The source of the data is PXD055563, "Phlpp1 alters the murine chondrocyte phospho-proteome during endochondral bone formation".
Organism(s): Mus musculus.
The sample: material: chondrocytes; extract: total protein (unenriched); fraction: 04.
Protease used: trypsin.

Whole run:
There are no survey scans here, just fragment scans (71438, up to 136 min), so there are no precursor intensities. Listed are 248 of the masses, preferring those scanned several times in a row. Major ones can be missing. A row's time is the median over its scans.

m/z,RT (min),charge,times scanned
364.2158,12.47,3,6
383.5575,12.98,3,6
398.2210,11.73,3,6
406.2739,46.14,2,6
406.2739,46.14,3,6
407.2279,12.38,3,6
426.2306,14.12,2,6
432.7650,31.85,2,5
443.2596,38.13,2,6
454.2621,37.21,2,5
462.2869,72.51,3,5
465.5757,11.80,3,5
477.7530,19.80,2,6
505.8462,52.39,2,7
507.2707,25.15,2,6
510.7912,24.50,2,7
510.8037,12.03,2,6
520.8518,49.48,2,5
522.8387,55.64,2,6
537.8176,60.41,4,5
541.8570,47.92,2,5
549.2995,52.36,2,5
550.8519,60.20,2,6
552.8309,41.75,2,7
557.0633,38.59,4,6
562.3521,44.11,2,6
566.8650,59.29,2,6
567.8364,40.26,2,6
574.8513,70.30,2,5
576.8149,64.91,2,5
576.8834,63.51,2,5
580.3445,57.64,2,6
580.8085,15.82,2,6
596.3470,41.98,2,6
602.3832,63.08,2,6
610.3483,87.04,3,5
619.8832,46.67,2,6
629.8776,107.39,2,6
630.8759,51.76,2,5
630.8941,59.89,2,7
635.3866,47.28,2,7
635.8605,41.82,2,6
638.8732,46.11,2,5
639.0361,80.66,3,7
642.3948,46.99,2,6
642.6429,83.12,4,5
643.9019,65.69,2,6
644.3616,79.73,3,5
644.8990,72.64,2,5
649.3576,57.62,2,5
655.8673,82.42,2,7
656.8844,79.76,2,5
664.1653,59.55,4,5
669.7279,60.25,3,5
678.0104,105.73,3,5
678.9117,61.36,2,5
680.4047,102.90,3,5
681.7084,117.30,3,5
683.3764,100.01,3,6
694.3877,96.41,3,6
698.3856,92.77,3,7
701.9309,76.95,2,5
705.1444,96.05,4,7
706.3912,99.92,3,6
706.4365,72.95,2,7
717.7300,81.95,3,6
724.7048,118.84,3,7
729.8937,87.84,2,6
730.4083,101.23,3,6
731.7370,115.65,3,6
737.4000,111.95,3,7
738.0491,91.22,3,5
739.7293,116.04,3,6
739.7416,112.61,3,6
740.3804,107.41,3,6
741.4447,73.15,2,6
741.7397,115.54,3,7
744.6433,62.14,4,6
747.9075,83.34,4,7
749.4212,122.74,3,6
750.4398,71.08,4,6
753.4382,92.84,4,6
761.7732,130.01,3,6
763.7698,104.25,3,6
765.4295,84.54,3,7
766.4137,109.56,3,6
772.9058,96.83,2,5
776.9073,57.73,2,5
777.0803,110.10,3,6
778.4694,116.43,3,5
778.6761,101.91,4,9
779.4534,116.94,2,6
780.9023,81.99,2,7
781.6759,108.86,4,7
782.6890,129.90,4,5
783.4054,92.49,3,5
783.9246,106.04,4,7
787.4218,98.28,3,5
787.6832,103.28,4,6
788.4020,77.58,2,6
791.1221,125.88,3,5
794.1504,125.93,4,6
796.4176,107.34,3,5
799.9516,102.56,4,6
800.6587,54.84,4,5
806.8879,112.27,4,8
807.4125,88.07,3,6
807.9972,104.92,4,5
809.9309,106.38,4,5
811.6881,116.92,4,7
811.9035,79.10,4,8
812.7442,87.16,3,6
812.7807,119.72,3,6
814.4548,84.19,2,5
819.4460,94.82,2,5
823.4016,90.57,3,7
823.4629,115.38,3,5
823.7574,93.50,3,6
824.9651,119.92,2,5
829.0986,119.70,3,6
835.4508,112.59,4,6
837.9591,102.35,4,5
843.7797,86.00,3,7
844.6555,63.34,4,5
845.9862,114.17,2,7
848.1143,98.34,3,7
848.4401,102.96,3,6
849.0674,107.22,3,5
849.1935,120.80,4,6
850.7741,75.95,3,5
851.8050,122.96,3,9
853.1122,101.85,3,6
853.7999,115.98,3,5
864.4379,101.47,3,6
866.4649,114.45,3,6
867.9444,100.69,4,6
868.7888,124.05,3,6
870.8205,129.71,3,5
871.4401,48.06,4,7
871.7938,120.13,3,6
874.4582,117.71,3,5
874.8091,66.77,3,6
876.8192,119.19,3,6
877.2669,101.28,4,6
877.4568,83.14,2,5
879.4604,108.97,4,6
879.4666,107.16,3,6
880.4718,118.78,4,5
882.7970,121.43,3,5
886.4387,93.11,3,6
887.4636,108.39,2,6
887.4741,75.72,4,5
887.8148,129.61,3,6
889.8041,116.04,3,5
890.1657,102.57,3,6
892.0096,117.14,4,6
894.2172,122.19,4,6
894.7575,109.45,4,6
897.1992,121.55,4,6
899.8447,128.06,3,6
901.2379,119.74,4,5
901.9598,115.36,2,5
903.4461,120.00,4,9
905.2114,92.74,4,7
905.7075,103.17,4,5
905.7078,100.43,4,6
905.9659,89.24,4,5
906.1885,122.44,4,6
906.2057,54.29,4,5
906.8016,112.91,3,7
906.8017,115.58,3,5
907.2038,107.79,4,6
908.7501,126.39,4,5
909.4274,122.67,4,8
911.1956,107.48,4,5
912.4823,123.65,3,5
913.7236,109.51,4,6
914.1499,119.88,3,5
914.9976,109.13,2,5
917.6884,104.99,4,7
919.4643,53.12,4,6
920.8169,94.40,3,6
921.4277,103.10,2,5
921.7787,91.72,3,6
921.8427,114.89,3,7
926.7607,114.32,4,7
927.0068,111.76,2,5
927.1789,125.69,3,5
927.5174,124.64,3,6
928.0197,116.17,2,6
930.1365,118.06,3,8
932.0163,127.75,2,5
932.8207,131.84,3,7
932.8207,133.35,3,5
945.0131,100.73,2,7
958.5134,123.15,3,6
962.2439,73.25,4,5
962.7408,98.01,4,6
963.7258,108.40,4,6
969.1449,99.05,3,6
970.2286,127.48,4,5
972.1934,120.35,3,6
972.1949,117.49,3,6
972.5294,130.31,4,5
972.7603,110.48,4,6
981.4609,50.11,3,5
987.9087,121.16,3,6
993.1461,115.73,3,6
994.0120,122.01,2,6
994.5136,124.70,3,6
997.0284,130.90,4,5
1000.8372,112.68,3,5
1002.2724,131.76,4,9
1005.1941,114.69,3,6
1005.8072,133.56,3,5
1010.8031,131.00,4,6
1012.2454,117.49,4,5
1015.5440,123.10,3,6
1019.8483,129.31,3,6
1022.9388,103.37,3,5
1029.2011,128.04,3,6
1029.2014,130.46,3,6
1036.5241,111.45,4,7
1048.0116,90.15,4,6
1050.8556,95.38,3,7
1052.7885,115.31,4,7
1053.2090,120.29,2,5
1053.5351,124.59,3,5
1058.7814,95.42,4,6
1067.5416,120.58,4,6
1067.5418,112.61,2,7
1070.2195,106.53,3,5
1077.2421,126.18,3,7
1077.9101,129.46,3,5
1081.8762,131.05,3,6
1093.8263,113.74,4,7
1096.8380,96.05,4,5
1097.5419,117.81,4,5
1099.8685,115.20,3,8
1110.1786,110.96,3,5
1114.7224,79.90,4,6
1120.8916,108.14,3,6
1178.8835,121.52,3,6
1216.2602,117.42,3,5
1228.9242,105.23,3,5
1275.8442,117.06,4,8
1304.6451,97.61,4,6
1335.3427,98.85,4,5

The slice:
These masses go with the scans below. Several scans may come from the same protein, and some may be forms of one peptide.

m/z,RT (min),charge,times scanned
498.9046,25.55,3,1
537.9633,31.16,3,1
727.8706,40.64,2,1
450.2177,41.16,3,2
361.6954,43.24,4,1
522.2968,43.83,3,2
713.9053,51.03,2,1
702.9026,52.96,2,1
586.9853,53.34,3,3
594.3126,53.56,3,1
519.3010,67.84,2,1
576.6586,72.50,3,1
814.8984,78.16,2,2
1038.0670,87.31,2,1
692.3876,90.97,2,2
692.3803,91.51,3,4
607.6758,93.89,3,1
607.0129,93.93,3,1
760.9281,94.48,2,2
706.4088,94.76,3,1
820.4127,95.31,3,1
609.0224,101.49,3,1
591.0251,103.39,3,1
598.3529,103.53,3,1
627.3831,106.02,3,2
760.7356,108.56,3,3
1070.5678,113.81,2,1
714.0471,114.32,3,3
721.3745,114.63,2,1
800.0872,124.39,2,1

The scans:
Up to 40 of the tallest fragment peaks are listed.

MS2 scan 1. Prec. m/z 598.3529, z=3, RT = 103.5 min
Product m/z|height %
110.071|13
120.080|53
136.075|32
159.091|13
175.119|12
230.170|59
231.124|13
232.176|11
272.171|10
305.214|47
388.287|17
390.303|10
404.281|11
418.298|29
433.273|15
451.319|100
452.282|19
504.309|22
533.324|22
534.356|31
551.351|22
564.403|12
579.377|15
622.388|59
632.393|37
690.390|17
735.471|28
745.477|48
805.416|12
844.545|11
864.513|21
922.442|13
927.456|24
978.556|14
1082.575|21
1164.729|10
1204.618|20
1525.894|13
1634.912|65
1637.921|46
Ions assigned: 451.319: y1, 564.403: y2, 418.298: b1, 1082.575: b8, 390.303: a1, 120.080: F immonium, 305.214: tag ion
Best match: [+304.2071]-LNLGVSGDFIK[+304.2071] with a sodium ion in place of a proton (+21.982 Da) (unlocalised)
Match probability: 40%
Next best: none close
Source protein: Protein YIPF4 (Yipf4, Q8C407), if the peptide is right

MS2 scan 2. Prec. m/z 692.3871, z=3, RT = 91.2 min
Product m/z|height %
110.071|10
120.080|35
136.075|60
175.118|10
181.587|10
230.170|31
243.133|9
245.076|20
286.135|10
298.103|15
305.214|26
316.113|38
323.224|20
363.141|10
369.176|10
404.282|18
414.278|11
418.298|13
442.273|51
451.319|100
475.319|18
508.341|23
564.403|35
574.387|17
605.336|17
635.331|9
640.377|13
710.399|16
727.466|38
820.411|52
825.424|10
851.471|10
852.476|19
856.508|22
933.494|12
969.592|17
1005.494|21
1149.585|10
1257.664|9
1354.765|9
Ions assigned: 451.319: y1, 508.341: y2, 635.331: b3, 820.411: b5, 933.494: b6, 1149.585: b8-H2O, 120.080: F immonium, 305.214: tag ion
Best match: [+304.2071]-DNTGQIFSVVSNGK[+304.2071] via the M+1 peak
Match probability: 75%
Next best: [+304.2071]-DNTGQIFSVVSN[+0.9840]GK[+304.2071], probability 10%
The extra dalton could be deamidation or an isotope peak.
Source protein: Thrombospondin-1 (Thbs1, P35441)

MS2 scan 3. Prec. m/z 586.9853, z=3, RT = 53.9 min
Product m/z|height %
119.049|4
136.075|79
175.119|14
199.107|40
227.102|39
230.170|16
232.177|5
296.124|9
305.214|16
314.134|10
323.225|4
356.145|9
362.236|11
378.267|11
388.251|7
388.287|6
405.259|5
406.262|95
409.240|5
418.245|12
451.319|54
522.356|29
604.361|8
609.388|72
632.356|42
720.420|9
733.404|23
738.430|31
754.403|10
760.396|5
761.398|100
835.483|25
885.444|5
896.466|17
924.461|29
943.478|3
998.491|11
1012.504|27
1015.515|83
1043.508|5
Ions assigned: 451.319: y1, 522.356: y2, 609.388: y3, 738.430: y4, 835.483: y5, 418.245: y5++, 406.262: b1, 632.356: b3, 761.398: b4, 924.461: b5, 720.420: y4-H2O, 409.240: y5-H2O++, 378.267: a1, 604.361: a3, 733.404: a4, 896.466: a5, 199.107: internal PE-CO, 227.102: internal PE, 296.124: internal PES-H2O, 314.134: internal PES, 356.145: internal PEE, 136.075: Y immonium, 305.214: tag ion
Best match: [+304.2071]-TPEEYPESAK[+304.2071]
Match probability: 99%
Next best: none close
Source protein: N(G),N(G)-dimethylarginine dimethylaminohydrolase 1 (Ddah1, Q9CWS0)

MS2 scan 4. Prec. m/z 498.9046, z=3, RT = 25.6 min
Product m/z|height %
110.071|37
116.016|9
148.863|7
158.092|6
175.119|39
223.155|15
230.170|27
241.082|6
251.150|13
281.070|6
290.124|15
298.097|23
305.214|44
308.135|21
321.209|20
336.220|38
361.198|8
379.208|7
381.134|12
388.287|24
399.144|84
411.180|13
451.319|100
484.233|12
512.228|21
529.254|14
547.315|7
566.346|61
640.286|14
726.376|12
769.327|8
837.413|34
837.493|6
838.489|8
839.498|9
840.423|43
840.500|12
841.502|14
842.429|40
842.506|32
Ions assigned: 451.319: y1, 566.346: y2, 726.376: y3, 399.144: b3, 512.228: b4, 640.286: b5, 769.327: b6, 837.413: y4-H2O, 381.134: b3-H2O, 484.233: a4, 223.155: internal HI-CO, 251.150: internal HI, 298.097: internal C[+57.0215]H, 379.208: internal HIQ, 411.180: internal C[+57.0215]HI, 110.071: H immonium, 305.214: tag ion
Best match: TC[+57.0215]HIQEC[+57.0215]DK[+304.2071]
Match probability: 99%
Next best: none close
Source protein: Thrombospondin-1 (Thbs1, P35441)

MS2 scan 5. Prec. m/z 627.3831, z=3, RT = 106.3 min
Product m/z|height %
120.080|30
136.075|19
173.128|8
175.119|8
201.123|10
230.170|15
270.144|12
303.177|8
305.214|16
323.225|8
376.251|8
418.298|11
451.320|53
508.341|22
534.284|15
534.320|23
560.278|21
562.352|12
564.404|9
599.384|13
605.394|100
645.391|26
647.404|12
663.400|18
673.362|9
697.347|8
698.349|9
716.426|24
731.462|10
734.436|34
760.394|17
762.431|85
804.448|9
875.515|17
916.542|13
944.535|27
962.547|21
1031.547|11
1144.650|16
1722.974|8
Ions assigned: 451.320: y1, 508.341: y2, 605.394: y3, 376.251: b1, 534.320: b3, 647.404: b4, 762.431: b5, 875.515: b6, 962.547: b7, 944.535: b7-H2O, 1144.650: b9-H2O, 734.436: a5, 173.128: internal LS-CO, 201.123: internal LS, 305.214: tag ion
Best match: [+304.2071]-AGTLDLSLSLPGK[+304.2071]
Match probability: 99%
Next best: none close
Source protein: Thrombospondin-1 (Thbs1, P35441)

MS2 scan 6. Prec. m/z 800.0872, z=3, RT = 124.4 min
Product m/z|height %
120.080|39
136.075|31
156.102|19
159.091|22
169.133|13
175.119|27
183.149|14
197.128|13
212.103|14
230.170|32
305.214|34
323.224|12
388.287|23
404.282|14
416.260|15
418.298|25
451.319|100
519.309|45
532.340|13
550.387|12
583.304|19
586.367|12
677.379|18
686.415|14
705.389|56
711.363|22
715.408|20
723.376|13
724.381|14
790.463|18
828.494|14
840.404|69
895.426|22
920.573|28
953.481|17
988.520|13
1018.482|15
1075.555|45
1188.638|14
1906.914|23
Ions assigned: 175.119: y1, 416.260: y3, 586.367: y5, 715.408: y6, 828.494: y7, 988.520: y8, 1075.555: y9, 1188.638: y10, 583.304: b2, 711.363: b3, 840.404: b4, 953.481: b5, 136.075: Y immonium, 305.214: tag ion
Best match: [+304.2071]-DYQEIAGQLSC[+57.0215]LEAVLQR via the M+1 peak
Match probability: 99%
Next best: none close
Source protein: Protein PML (Pml, Q60953)

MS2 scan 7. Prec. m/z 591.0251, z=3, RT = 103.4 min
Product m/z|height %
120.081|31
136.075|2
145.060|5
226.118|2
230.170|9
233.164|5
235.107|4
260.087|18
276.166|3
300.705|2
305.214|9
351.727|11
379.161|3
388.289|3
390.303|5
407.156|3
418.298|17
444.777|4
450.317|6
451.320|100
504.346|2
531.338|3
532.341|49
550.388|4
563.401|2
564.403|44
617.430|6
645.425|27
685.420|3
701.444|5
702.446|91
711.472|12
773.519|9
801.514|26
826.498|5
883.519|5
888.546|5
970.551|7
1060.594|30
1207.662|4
Ions assigned: 451.320: y1, 564.403: y2, 711.472: y3, 826.498: y4, 883.519: y5, 970.551: y6, 418.298: b1, 532.341: b2, 645.425: b3, 702.446: b4, 801.514: b5, 888.546: b6, 1060.594: b8, 1207.662: b9, 685.420: b4-NH3, 390.303: a1, 504.346: a2, 617.430: a3, 773.519: a5, 145.060: internal SG, 260.087: internal SGD, 407.156: internal SGDF, 120.081: F immonium, 305.214: tag ion
Best match: [+304.2071]-LNLGVSGDFIK[+304.2071]
Match probability: 99%
Next best: none close
Source protein: Protein YIPF4 (Yipf4, Q8C407)

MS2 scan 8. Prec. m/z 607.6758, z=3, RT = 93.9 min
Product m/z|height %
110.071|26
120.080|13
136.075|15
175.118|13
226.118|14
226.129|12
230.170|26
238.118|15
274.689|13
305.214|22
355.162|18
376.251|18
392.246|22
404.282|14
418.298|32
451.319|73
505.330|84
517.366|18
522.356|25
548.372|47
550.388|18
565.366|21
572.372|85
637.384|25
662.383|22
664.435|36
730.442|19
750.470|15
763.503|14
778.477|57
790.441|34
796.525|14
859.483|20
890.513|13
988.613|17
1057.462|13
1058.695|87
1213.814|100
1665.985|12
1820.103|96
Ions assigned: 175.118: y1, 662.383: y6, 392.246: b1, 505.330: b2, 730.442: b4, 859.483: b5, 305.214: tag ion
Best match: [+304.2071]-SIPQEAVQ[+0.9840]TLSSVR via the M+1 peak
Match probability: 65%
Next best: [+304.2071]-SIPQEAVQTLSSVR via the M+2 peak, probability 25%
The extra dalton could be deamidation or an isotope peak.
Source protein: Tetratricopeptide repeat protein 27 (Ttc27, Q8CD92)

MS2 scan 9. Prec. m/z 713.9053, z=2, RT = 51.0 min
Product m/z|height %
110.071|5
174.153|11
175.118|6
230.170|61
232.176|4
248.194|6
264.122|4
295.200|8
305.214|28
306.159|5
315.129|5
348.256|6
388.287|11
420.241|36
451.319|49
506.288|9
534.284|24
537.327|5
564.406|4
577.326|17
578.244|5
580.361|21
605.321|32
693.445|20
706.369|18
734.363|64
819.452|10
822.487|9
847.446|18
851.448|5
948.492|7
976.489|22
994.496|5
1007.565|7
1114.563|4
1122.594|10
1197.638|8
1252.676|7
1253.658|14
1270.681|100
Ions assigned: 451.319: y1, 580.361: y2, 693.445: y3, 822.487: y4, 1007.565: y6, 420.241: b1, 534.284: b2, 605.321: b3, 734.363: b4, 847.446: b5, 976.489: b6, 506.288: a2, 577.326: a3, 706.369: a4, 819.452: a5, 948.492: a6, 315.129: internal NAE, 305.214: tag ion
Best match: [+304.2071]-DNAELEK[+304.2071]
Match probability: 99%
Next best: none close

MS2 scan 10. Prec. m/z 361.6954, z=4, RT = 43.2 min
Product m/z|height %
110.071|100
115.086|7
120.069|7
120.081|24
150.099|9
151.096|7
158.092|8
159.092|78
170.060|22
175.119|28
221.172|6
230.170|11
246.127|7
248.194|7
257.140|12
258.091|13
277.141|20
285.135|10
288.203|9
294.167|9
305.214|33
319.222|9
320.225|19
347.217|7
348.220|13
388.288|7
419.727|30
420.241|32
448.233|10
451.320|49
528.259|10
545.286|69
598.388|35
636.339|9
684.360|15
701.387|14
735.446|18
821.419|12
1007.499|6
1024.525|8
Ions assigned: 175.119: y1, 288.203: y2, 448.233: y3, 545.286: y4, 701.387: y5, 419.727: y6++, 1024.525: y7, 420.241: b1, 158.092: y1-NH3, 528.259: y4-NH3, 684.360: y5-NH3, 821.419: y6-NH3, 1007.499: y7-NH3, 258.091: internal PC[+57.0215], 294.167: internal HR, 110.071: H immonium, 159.092: W immonium, 305.214: tag ion
Best match: [+304.2071]-DWHRPC[+57.0215]LR
Match probability: 99%
Next best: none close
Source protein: Cysteine-rich protein 2 (Crip2, Q9DCT8)

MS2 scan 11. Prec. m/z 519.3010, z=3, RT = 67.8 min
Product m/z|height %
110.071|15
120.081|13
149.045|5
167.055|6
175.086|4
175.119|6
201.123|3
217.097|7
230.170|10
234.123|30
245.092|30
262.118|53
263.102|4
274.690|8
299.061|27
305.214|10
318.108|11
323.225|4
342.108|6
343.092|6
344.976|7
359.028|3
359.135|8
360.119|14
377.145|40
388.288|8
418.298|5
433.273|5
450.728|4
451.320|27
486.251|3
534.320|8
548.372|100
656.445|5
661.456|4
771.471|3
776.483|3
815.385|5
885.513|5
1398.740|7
Ions assigned: 175.119: y1, 656.445: y6, 771.471: y7, 885.513: y8, 433.273: b2, 534.320: b3, 450.728: b6++, 486.251: b7++, 110.071: H immonium, 305.214: tag ion
Best match: [+304.2071]-GATHNDALAILR
Match probability: 90%
Next best: none close
Source protein: Pro-interleukin-16 (Il16, O54824)

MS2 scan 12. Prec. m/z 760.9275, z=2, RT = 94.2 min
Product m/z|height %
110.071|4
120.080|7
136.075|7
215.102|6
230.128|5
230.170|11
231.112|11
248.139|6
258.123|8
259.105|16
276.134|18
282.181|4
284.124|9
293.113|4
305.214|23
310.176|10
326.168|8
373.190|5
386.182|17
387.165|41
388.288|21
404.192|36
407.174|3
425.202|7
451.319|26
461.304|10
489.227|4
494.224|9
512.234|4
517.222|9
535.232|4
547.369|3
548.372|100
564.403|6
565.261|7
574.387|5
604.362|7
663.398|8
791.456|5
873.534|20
Ions assigned: 451.319: y1, 548.372: y2, 663.398: y3, 873.534: y5, 276.134: b2, 404.192: b3, 535.232: b4, 258.123: b2-H2O, 259.105: b2-NH3, 386.182: b3-H2O, 387.165: b3-NH3, 517.222: b4-H2O, 248.139: a2, 326.168: internal PLD, 373.190: internal QMI, 407.174: internal FQM, 120.080: F immonium, 305.214: tag ion
Best match: QFQMIPLDPK[+304.2071]
Match probability: 99%
Next best: none close
Source protein: a variant or close relative of Thrombospondin-1 (Thbs1, P35441)

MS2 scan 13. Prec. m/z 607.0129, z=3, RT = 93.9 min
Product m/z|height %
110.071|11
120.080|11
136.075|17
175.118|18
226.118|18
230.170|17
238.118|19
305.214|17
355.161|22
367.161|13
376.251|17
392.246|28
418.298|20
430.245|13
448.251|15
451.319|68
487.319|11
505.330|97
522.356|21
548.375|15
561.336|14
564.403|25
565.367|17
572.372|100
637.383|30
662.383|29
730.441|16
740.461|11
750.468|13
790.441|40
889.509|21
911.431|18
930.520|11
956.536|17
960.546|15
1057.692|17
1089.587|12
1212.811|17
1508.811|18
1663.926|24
Ions assigned: 175.118: y1, 448.251: y4, 561.336: y5, 662.383: y6, 790.441: y7, 889.509: y8, 960.546: y9, 1089.587: y10, 392.246: b1, 505.330: b2, 730.441: b4, 930.520: b6, 487.319: b2-H2O, 355.161: internal PQE, 305.214: tag ion
Best match: [+304.2071]-SIPQEAVQTLSSVR
Match probability: 99%
Next best: none close
Source protein: Tetratricopeptide repeat protein 27 (Ttc27, Q8CD92)

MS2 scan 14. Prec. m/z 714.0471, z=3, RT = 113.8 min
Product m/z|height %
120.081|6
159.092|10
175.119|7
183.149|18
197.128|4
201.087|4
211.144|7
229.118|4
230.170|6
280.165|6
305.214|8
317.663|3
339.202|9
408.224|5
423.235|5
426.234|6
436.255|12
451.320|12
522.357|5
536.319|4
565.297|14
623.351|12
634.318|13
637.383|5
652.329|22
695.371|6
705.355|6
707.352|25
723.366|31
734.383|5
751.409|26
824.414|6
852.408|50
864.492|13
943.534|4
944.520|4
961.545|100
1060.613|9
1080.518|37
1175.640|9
Ions assigned: 175.119: y1, 423.235: y3, 536.319: y4, 623.351: y5, 751.409: y6, 864.492: y7, 961.545: y8, 1060.613: y9, 1175.640: y10, 436.255: b1, 565.297: b2, 652.329: b3, 723.366: b4, 852.408: b5, 1080.518: b7, 734.383: y6-NH3, 943.534: y8-H2O, 944.520: y8-NH3, 634.318: b3-H2O, 705.355: b4-H2O, 695.371: a4, 824.414: a5, 183.149: internal PI-CO, 197.128: internal VP, 201.087: internal AE, 211.144: internal PI, 229.118: internal LD, 339.202: internal PIQ, 426.234: internal PIQS, 120.081: F immonium, 305.214: tag ion
Best match: [+304.2071]-MESAELDVPIQSIFTR
Match probability: 99%
Next best: none close
Source protein: Thrombospondin-1 (Thbs1, P35441)

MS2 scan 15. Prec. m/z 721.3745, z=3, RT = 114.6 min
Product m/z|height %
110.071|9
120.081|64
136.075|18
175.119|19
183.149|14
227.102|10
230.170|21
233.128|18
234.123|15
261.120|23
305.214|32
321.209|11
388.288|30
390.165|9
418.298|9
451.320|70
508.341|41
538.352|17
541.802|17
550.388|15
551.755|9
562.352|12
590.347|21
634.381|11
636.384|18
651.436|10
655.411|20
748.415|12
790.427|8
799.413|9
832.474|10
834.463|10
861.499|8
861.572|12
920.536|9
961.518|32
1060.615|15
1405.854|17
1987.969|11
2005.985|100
Ions assigned: -
Best match: no peptide assigned

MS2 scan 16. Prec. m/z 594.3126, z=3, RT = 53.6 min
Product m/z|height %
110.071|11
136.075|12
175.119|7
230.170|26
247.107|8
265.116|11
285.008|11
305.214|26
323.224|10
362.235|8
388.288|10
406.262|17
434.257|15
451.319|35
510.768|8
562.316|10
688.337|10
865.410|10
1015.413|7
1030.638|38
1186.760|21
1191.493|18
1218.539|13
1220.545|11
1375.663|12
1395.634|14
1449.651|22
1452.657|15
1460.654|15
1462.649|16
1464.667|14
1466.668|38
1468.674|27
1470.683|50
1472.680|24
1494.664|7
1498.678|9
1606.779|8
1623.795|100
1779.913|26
Ions assigned: -
Best match: unidentified

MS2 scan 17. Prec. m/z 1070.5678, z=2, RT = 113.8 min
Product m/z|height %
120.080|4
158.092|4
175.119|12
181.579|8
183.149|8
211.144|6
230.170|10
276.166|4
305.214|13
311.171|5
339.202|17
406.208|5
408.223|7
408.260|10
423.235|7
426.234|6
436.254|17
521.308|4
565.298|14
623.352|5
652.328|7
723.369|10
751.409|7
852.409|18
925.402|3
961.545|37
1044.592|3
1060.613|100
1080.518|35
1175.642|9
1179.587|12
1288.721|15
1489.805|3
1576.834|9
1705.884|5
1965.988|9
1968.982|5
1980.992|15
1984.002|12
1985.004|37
The same neutral mass as scan 14, at another charge and at about the same time. Shared peaks include scan 14's b7, y1, y3, y5, y6, y8, y9 and y10.
Ions assigned: 175.119: y1, 276.166: y2, 423.235: y3, 623.352: y5, 751.409: y6, 961.545: y8, 1060.613: y9, 1175.642: y10, 1288.721: y11, 436.254: b1, 565.298: b2, 652.328: b3, 723.369: b4, 852.409: b5, 1080.518: b7, 1179.587: b8, 158.092: y1-NH3, 406.208: y3-NH3, 408.260: a1, 183.149: internal PI-CO, 211.144: internal PI, 339.202: internal PIQ, 426.234: internal PIQS, 120.080: F immonium, 305.214: tag ion
Best match: [+304.2071]-MESAELDVPIQSIFTR
Match probability: 99%
Next best: none close
Source protein: Thrombospondin-1 (Thbs1, P35441)

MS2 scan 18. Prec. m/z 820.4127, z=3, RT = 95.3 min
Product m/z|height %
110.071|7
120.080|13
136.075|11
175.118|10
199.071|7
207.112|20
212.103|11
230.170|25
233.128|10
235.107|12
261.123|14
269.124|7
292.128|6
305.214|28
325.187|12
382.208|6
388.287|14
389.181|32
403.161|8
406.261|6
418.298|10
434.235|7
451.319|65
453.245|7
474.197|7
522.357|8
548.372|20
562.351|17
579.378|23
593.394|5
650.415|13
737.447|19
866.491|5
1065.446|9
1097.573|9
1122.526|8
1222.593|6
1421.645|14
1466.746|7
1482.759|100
Ions assigned: 451.319: y1, 579.378: y2, 650.415: y3, 737.447: y4, 866.491: y5, 1097.573: y8, 235.107: b2, 1065.446: b10, 562.351: y2-NH3, 207.112: a2, 269.124: internal GPN, 325.187: internal PNL, 382.208: internal GPNL, 120.080: F immonium, 305.214: tag ion
Best match: SFC[+57.0215]SMAGPNLIAIGSSESAQK[+304.2071]
Match probability: 90%
Next best: none close
Source protein: N(G),N(G)-dimethylarginine dimethylaminohydrolase 1 (Ddah1, Q9CWS0)

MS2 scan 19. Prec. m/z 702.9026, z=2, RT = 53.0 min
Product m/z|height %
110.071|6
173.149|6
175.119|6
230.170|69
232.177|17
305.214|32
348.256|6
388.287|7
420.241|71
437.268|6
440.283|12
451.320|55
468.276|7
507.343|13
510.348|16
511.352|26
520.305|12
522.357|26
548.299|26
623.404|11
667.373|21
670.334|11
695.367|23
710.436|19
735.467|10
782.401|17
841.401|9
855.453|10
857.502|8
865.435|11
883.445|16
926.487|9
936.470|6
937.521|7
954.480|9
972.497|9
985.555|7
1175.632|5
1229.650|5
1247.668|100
Ions assigned: 451.320: y1, 522.357: y2, 623.404: y3, 710.436: y4, 857.502: y5, 985.555: y6, 420.241: b1, 548.299: b2, 695.367: b3, 782.401: b4, 883.445: b5, 954.480: b6, 865.435: b5-H2O, 936.470: b6-H2O, 520.305: a2, 667.373: a3, 855.453: a5, 926.487: a6, 305.214: tag ion
Best match: [+304.2071]-DQFSTAK[+304.2071]
Match probability: 99%
Next best: none close
Source protein: Tetratricopeptide repeat protein 27 (Ttc27, Q8CD92)

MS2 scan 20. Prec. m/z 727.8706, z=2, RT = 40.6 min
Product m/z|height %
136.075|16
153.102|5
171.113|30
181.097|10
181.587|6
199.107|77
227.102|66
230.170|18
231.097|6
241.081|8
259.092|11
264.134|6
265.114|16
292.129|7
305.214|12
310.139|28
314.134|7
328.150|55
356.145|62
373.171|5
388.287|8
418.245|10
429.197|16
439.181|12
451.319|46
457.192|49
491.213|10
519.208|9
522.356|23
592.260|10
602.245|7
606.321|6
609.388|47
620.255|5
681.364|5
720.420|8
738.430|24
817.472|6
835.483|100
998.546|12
Against scan 3, this peptide measures about 304.21 Da lighter. Recurring here: that scan's y1, y2, y3, y4, y5 and y5++. Moved by the same mass: that scan's b3 to 328.150, b4 to 457.192, b5 to 620.255.
Ions assigned: 451.319: y1, 522.356: y2, 609.388: y3, 738.430: y4, 835.483: y5, 418.245: y5++, 998.546: y6, 199.107: b2, 328.150: b3, 457.192: b4, 620.255: b5, 720.420: y4-H2O, 817.472: y5-H2O, 181.097: b2-H2O, 310.139: b3-H2O, 439.181: b4-H2O, 602.245: b5-H2O, 171.113: a2, 429.197: a4, 592.260: a5, 227.102: internal PE, 231.097: internal EE-CO, 241.081: internal EE-H2O, 259.092: internal EE, 314.134: internal PES, 356.145: internal PEE, 519.208: internal PEEY, 136.075: Y immonium, 305.214: tag ion
Best match: TPEEYPESAK[+304.2071]
Match probability: 99%
Next best: none close
Source protein: N(G),N(G)-dimethylarginine dimethylaminohydrolase 1 (Ddah1, Q9CWS0)

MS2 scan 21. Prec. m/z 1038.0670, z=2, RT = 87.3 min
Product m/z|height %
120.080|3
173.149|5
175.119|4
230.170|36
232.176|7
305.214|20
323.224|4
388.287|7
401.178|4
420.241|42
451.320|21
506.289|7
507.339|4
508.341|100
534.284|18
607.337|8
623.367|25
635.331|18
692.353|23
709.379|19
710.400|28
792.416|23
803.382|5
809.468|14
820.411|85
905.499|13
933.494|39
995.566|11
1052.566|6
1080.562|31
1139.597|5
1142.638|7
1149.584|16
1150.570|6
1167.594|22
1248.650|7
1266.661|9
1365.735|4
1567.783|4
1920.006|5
Ions assigned: 451.320: y1, 508.341: y2, 623.367: y3, 710.400: y4, 809.468: y5, 995.566: y7, 1142.638: y8, 420.241: b1, 534.284: b2, 635.331: b3, 692.353: b4, 820.411: b5, 933.494: b6, 1080.562: b7, 1167.594: b8, 1266.661: b9, 1365.735: b10, 1567.783: b12, 803.382: b5-NH3, 1149.584: b8-H2O, 1150.570: b8-NH3, 1248.650: b9-H2O, 506.289: a2, 607.337: a3, 792.416: a5, 905.499: a6, 1052.566: a7, 1139.597: a8, 401.178: internal NTGQ, 120.080: F immonium, 305.214: tag ion
Best match: [+304.2071]-DNTGQIFSVVSN[+0.9840]GK[+304.2071]
Match probability: 99%
Next best: none close
Source protein: Thrombospondin-1 (Thbs1, P35441)

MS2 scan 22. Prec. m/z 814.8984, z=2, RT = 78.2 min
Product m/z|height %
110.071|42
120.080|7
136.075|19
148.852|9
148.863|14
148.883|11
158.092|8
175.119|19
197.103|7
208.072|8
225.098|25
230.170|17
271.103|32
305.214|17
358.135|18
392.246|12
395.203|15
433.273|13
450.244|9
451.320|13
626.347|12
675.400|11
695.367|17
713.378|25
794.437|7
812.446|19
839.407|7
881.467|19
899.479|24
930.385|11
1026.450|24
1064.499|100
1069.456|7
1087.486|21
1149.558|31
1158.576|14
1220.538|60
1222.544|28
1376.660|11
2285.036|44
Ions assigned: 271.103: y2, 358.135: y3, 392.246: b1, 626.347: b3, 713.378: b4, 812.446: b5, 899.479: b6, 1158.576: b8, 695.367: b4-H2O, 794.437: b5-H2O, 881.467: b6-H2O, 110.071: H immonium, 120.080: F immonium, 305.214: tag ion
Best match: [+304.2071]-SFSSVSMQLSHD
Match probability: 99%
Next best: none close
Source protein: Caveolin-2 (Cav2, Q9WVC3)

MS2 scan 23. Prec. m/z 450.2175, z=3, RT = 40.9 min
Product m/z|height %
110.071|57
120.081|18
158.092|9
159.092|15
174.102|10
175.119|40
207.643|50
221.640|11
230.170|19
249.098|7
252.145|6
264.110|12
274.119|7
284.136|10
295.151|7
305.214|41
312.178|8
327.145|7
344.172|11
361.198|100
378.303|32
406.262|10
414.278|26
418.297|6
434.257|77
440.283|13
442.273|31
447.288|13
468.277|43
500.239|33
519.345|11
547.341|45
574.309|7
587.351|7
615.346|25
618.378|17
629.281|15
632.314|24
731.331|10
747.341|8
Ions assigned: 175.119: y1, 361.198: y2, 632.314: y5, 747.341: y6, 442.273: b1, 221.640: b1++, 158.092: y1-NH3, 344.172: y2-NH3, 414.278: a1, 574.309: a2, 110.071: H immonium, 159.092: W immonium, 305.214: tag ion
Best match: [+304.2071]-HC[+57.0215]N[+0.9840]GVDWR
Match probability: 99%
Next best: none close
Source protein: Eukaryotic translation initiation factor 3 subunit D (Eif3d, O70194)

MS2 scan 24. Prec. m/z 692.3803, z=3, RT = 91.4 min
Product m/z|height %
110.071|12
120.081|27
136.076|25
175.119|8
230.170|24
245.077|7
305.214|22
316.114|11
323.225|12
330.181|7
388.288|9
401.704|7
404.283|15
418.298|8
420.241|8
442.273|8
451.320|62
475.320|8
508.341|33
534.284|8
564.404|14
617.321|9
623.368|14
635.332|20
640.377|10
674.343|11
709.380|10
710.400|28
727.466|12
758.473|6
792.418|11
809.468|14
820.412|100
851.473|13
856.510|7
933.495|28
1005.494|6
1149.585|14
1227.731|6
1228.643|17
Same neutral mass as scan 21, in a different charge state, but 4 min later. Shared peaks include scan 21's b3, b5, b6, y1, y2, y3, y4 and y5.
Ions assigned: 451.320: y1, 508.341: y2, 623.368: y3, 710.400: y4, 809.468: y5, 420.241: b1, 534.284: b2, 635.332: b3, 820.412: b5, 933.495: b6, 617.321: b3-H2O, 674.343: b4-H2O, 1149.585: b8-H2O, 792.418: a5, 120.081: F immonium, 305.214: tag ion
Best match: [+304.2071]-DNTGQIFSVVSN[+0.9840]GK[+304.2071]
Match probability: 99%
Next best: none close
Source protein: Thrombospondin-1 (Thbs1, P35441)

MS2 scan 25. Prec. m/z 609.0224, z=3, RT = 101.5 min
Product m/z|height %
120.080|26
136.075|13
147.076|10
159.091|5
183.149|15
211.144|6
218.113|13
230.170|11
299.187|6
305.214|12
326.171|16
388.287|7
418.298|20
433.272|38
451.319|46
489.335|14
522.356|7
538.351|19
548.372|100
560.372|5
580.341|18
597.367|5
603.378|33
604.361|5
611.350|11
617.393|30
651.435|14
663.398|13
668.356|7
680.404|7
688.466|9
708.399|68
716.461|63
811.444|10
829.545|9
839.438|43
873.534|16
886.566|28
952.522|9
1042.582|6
Relative to scan 12, the neutral mass is about 304.20 Da heavier. Shared peaks include scan 12's y1, y2, y3 and y5. Moved by the same mass: that scan's b2 to 580.341, b3 to 708.399, b4 to 839.438.
Ions assigned: 451.319: y1, 548.372: y2, 663.398: y3, 873.534: y5, 433.272: b1, 580.341: b2, 708.399: b3, 839.438: b4, 952.522: b5, 680.404: a3, 811.444: a4, 183.149: internal IP-CO, 211.144: internal IP, 326.171: internal PLD, 120.080: F immonium, 305.214: tag ion
Best match: [+304.2071]-QFQMIPLDPK[+304.2071]
Match probability: 99%
Next best: none close
Source protein: a variant or close relative of Thrombospondin-1 (Thbs1, P35441)

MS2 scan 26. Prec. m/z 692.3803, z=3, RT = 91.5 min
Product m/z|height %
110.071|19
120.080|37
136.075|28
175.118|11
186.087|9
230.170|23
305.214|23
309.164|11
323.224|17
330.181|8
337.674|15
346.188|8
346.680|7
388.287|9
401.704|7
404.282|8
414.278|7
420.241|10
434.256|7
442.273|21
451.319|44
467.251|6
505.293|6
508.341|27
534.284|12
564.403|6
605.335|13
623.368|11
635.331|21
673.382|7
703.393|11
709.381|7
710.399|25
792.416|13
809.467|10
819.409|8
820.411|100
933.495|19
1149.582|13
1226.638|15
Same precursor as scan 24 and at about the same time. Recurring here: scan 24's b3, b5, b6, y1, y2, y3, y4 and y5.
Ions assigned: 451.319: y1, 508.341: y2, 623.368: y3, 710.399: y4, 809.467: y5, 420.241: b1, 534.284: b2, 635.331: b3, 820.411: b5, 933.495: b6, 1149.582: b8-H2O, 792.416: a5, 186.087: internal GQ, 120.080: F immonium, 305.214: tag ion
Best match: [+304.2071]-DNTGQIFSVVSN[+0.9840]GK[+304.2071]
Match probability: 99%
Next best: none close
Source protein: Thrombospondin-1 (Thbs1, P35441)

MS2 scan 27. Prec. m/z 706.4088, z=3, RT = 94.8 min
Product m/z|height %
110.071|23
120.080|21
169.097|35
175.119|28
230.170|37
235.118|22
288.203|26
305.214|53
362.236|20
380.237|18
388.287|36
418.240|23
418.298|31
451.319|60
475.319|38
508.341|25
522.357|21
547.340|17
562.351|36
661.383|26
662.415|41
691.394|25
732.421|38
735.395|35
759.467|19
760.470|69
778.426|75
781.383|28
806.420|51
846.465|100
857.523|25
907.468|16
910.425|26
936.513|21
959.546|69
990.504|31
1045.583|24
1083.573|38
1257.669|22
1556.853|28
Ions assigned: 451.319: y1, 778.426: y4, 1045.583: y7, 418.298: b1, 547.340: b2, 661.383: b3, 732.421: b4, 846.465: b5, 959.546: b6, 305.214: tag ion
Best match: [+304.2071]-IENANLIPAVPDDK[+304.2071]
Match probability: 99%
Next best: none close
Source protein: Thrombospondin-1 (Thbs1, P35441)
Likely also present: [+304.2071]-GLSEDTTEETLK[+304.2071]ESFEGSVR (4+, m/z 706.37): 175.119: y1, 418.240: y4, 475.319: b2, 562.351: b3, 691.394: b4, 781.383: y7, 806.420: b5, 907.468: b6, 910.425: y8, 1556.853: y11

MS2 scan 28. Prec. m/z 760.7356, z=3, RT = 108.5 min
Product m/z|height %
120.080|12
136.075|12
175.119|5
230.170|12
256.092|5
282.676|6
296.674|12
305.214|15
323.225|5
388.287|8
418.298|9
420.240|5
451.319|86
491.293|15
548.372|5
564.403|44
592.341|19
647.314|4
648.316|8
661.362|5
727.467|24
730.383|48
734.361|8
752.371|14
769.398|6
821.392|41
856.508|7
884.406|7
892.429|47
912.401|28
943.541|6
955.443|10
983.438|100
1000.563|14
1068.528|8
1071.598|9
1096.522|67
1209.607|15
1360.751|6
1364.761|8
Ions assigned: 451.319: y1, 564.403: y2, 727.467: y3, 856.508: y4, 943.541: y5, 1000.563: y6, 1071.598: y7, 491.293: b1, 592.341: b2, 752.371: b3, 912.401: b4, 983.438: b5, 1096.522: b6, 1209.607: b7, 420.240: y4-NH3++, 734.361: b3-H2O, 884.406: a4, 955.443: a5, 1068.528: a6, 136.075: Y immonium, 305.214: tag ion
Best match: [+304.2071]-WTC[+57.0215]C[+57.0215]ALLAGSEYLK[+304.2071]
Match probability: 99%
Next best: none close
Source protein: Eukaryotic translation initiation factor 3 subunit D (Eif3d, O70194)

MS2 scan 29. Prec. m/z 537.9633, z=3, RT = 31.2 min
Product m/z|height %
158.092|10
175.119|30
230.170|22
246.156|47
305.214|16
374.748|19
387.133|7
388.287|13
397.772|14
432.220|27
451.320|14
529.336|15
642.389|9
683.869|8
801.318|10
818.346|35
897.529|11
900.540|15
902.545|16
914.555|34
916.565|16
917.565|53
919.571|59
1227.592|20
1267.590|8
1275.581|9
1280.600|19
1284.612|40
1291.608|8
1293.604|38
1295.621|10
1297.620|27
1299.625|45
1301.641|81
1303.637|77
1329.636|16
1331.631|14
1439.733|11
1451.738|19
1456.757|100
Ions assigned: 175.119: y1, 246.156: y2, 432.220: y4, 818.346: y7, 397.772: b2++, 683.869: b7++, 158.092: y1-NH3, 801.318: y7-NH3, 305.214: tag ion
Best match: [+304.2071]-GK[+304.2071]PC[+57.0215]EGEAR
Match probability: 99%
Next best: none close
Source protein: Thrombospondin-1 (Thbs1, P35441)

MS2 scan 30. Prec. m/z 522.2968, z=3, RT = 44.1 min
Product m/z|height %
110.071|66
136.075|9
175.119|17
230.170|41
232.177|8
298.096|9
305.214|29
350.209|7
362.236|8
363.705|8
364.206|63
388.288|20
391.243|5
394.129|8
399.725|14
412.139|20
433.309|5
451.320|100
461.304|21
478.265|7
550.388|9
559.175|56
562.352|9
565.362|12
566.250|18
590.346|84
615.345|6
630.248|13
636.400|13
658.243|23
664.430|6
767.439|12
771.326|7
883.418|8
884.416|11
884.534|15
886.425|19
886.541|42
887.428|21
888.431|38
Ions assigned: 451.320: y1, 565.362: y2, 636.400: y3, 767.439: y4, 362.236: b1, 461.304: b2, 590.346: b3, 364.206: b4++, 399.725: b5++, 433.309: a2, 562.352: a3, 110.071: H immonium, 305.214: tag ion
Best match: [+304.2071]-GVEHAMANK[+304.2071]
Match probability: 99%
Next best: none close
Source protein: Thrombospondin-1 (Thbs1, P35441)

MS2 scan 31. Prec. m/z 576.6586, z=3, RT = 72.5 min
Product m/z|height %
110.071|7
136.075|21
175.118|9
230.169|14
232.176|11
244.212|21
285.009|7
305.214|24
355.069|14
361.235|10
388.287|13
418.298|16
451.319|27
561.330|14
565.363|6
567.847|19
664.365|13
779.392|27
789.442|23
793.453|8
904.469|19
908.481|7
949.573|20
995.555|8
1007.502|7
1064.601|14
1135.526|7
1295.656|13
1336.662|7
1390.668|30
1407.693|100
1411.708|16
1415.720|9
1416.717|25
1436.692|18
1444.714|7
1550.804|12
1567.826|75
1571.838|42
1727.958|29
Ions assigned: 451.319: y1, 565.363: y2, 361.235: y3++, 949.573: y5, 1064.601: y6, 418.298: b1, 664.365: b3, 779.392: b4, 1007.502: b6, 1727.958: precursor, 305.214: tag ion
Best match: [+304.2071]-LMDDLDRNK[+304.2071]
Match probability: 99%
Next best: none close
Source protein: Protein S100-A6 (S100a6, P14069)

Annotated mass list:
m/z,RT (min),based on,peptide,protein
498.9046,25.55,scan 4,TC[+57.0215]HIQEC[+57.0215]DK[+304.2071],Thbs1
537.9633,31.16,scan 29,[+304.2071]-GK[+304.2071]PC[+57.0215]EGEAR,Thbs1
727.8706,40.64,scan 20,TPEEYPESAK[+304.2071],Ddah1
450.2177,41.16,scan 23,[+304.2071]-HC[+57.0215]N[+0.9840]GVDWR,Eif3d
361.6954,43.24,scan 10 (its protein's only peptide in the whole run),[+304.2071]-DWHRPC[+57.0215]LR,Crip2 (rests on one peptide)
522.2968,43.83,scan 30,[+304.2071]-GVEHAMANK[+304.2071],Thbs1
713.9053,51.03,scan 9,[+304.2071]-DNAELEK[+304.2071],-
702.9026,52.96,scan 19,[+304.2071]-DQFSTAK[+304.2071],Ttc27
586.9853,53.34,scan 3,[+304.2071]-TPEEYPESAK[+304.2071],Ddah1
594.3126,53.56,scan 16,unlabelled,-
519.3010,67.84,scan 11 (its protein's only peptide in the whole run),[+304.2071]-GATHNDALAILR,Il16 (rests on one peptide)
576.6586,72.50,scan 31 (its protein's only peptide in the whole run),[+304.2071]-LMDDLDRNK[+304.2071],S100a6 (rests on one peptide)
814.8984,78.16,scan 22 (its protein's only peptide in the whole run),[+304.2071]-SFSSVSMQLSHD,Cav2 (rests on one peptide)
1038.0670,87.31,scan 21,[+304.2071]-DNTGQIFSVVSN[+0.9840]GK[+304.2071],Thbs1
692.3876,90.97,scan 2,[+304.2071]-DNTGQIFSVVSNGK[+304.2071] via the M+1 peak (uncertain),Thbs1
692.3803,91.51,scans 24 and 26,[+304.2071]-DNTGQIFSVVSN[+0.9840]GK[+304.2071],Thbs1
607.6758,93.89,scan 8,[+304.2071]-SIPQEAVQ[+0.9840]TLSSVR via the M+1 peak (uncertain),Ttc27
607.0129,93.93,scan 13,[+304.2071]-SIPQEAVQTLSSVR,Ttc27
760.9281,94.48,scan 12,QFQMIPLDPK[+304.2071],a variant or close relative of Thbs1
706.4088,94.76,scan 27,[+304.2071]-IENANLIPAVPDDK[+304.2071],Thbs1
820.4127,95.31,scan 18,SFC[+57.0215]SMAGPNLIAIGSSESAQK[+304.2071],Ddah1
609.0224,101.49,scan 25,[+304.2071]-QFQMIPLDPK[+304.2071],a variant or close relative of Thbs1
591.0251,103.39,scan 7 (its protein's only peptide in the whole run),[+304.2071]-LNLGVSGDFIK[+304.2071],Yipf4 (rests on one peptide)
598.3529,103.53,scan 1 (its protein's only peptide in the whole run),[+304.2071]-LNLGVSGDFIK[+304.2071] with a sodium ion in place of a proton (+21.982 Da) (unlocalised) (only a guess),"Yipf4, if the peptide is right (rests on one peptide)"
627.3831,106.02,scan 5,[+304.2071]-AGTLDLSLSLPGK[+304.2071],Thbs1
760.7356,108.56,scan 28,[+304.2071]-WTC[+57.0215]C[+57.0215]ALLAGSEYLK[+304.2071],Eif3d
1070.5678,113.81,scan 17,[+304.2071]-MESAELDVPIQSIFTR,Thbs1
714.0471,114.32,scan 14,[+304.2071]-MESAELDVPIQSIFTR,Thbs1
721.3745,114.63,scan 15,unlabelled,-
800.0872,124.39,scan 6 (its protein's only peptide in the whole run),[+304.2071]-DYQEIAGQLSC[+57.0215]LEAVLQR via the M+1 peak,Pml (rests on one peptide)

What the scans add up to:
- Scans 2, 4, 5, 12, 14, 17, 21, 24, 25, 26, 27, 29 and 30: 8 peptides of Thrombospondin-1 (Thbs1, P35441) or of its close relatives.
- Scans 3, 18 and 20: 2 peptides of N(G),N(G)-dimethylarginine dimethylaminohydrolase 1 (Ddah1, Q9CWS0). These scans cover residues 176-196 and 238-247 of its 285 residues.
- Scans 8, 13 and 19: 2 peptides of Tetratricopeptide repeat protein 27 (Ttc27, Q8CD92). These scans cover residues 256-262 and 783-796 of its 847 residues.
- Scans 23 and 28: 2 peptides of Eukaryotic translation initiation factor 3 subunit D (Eif3d, O70194). These scans cover residues 403-410 and 435-448 of its 548 residues.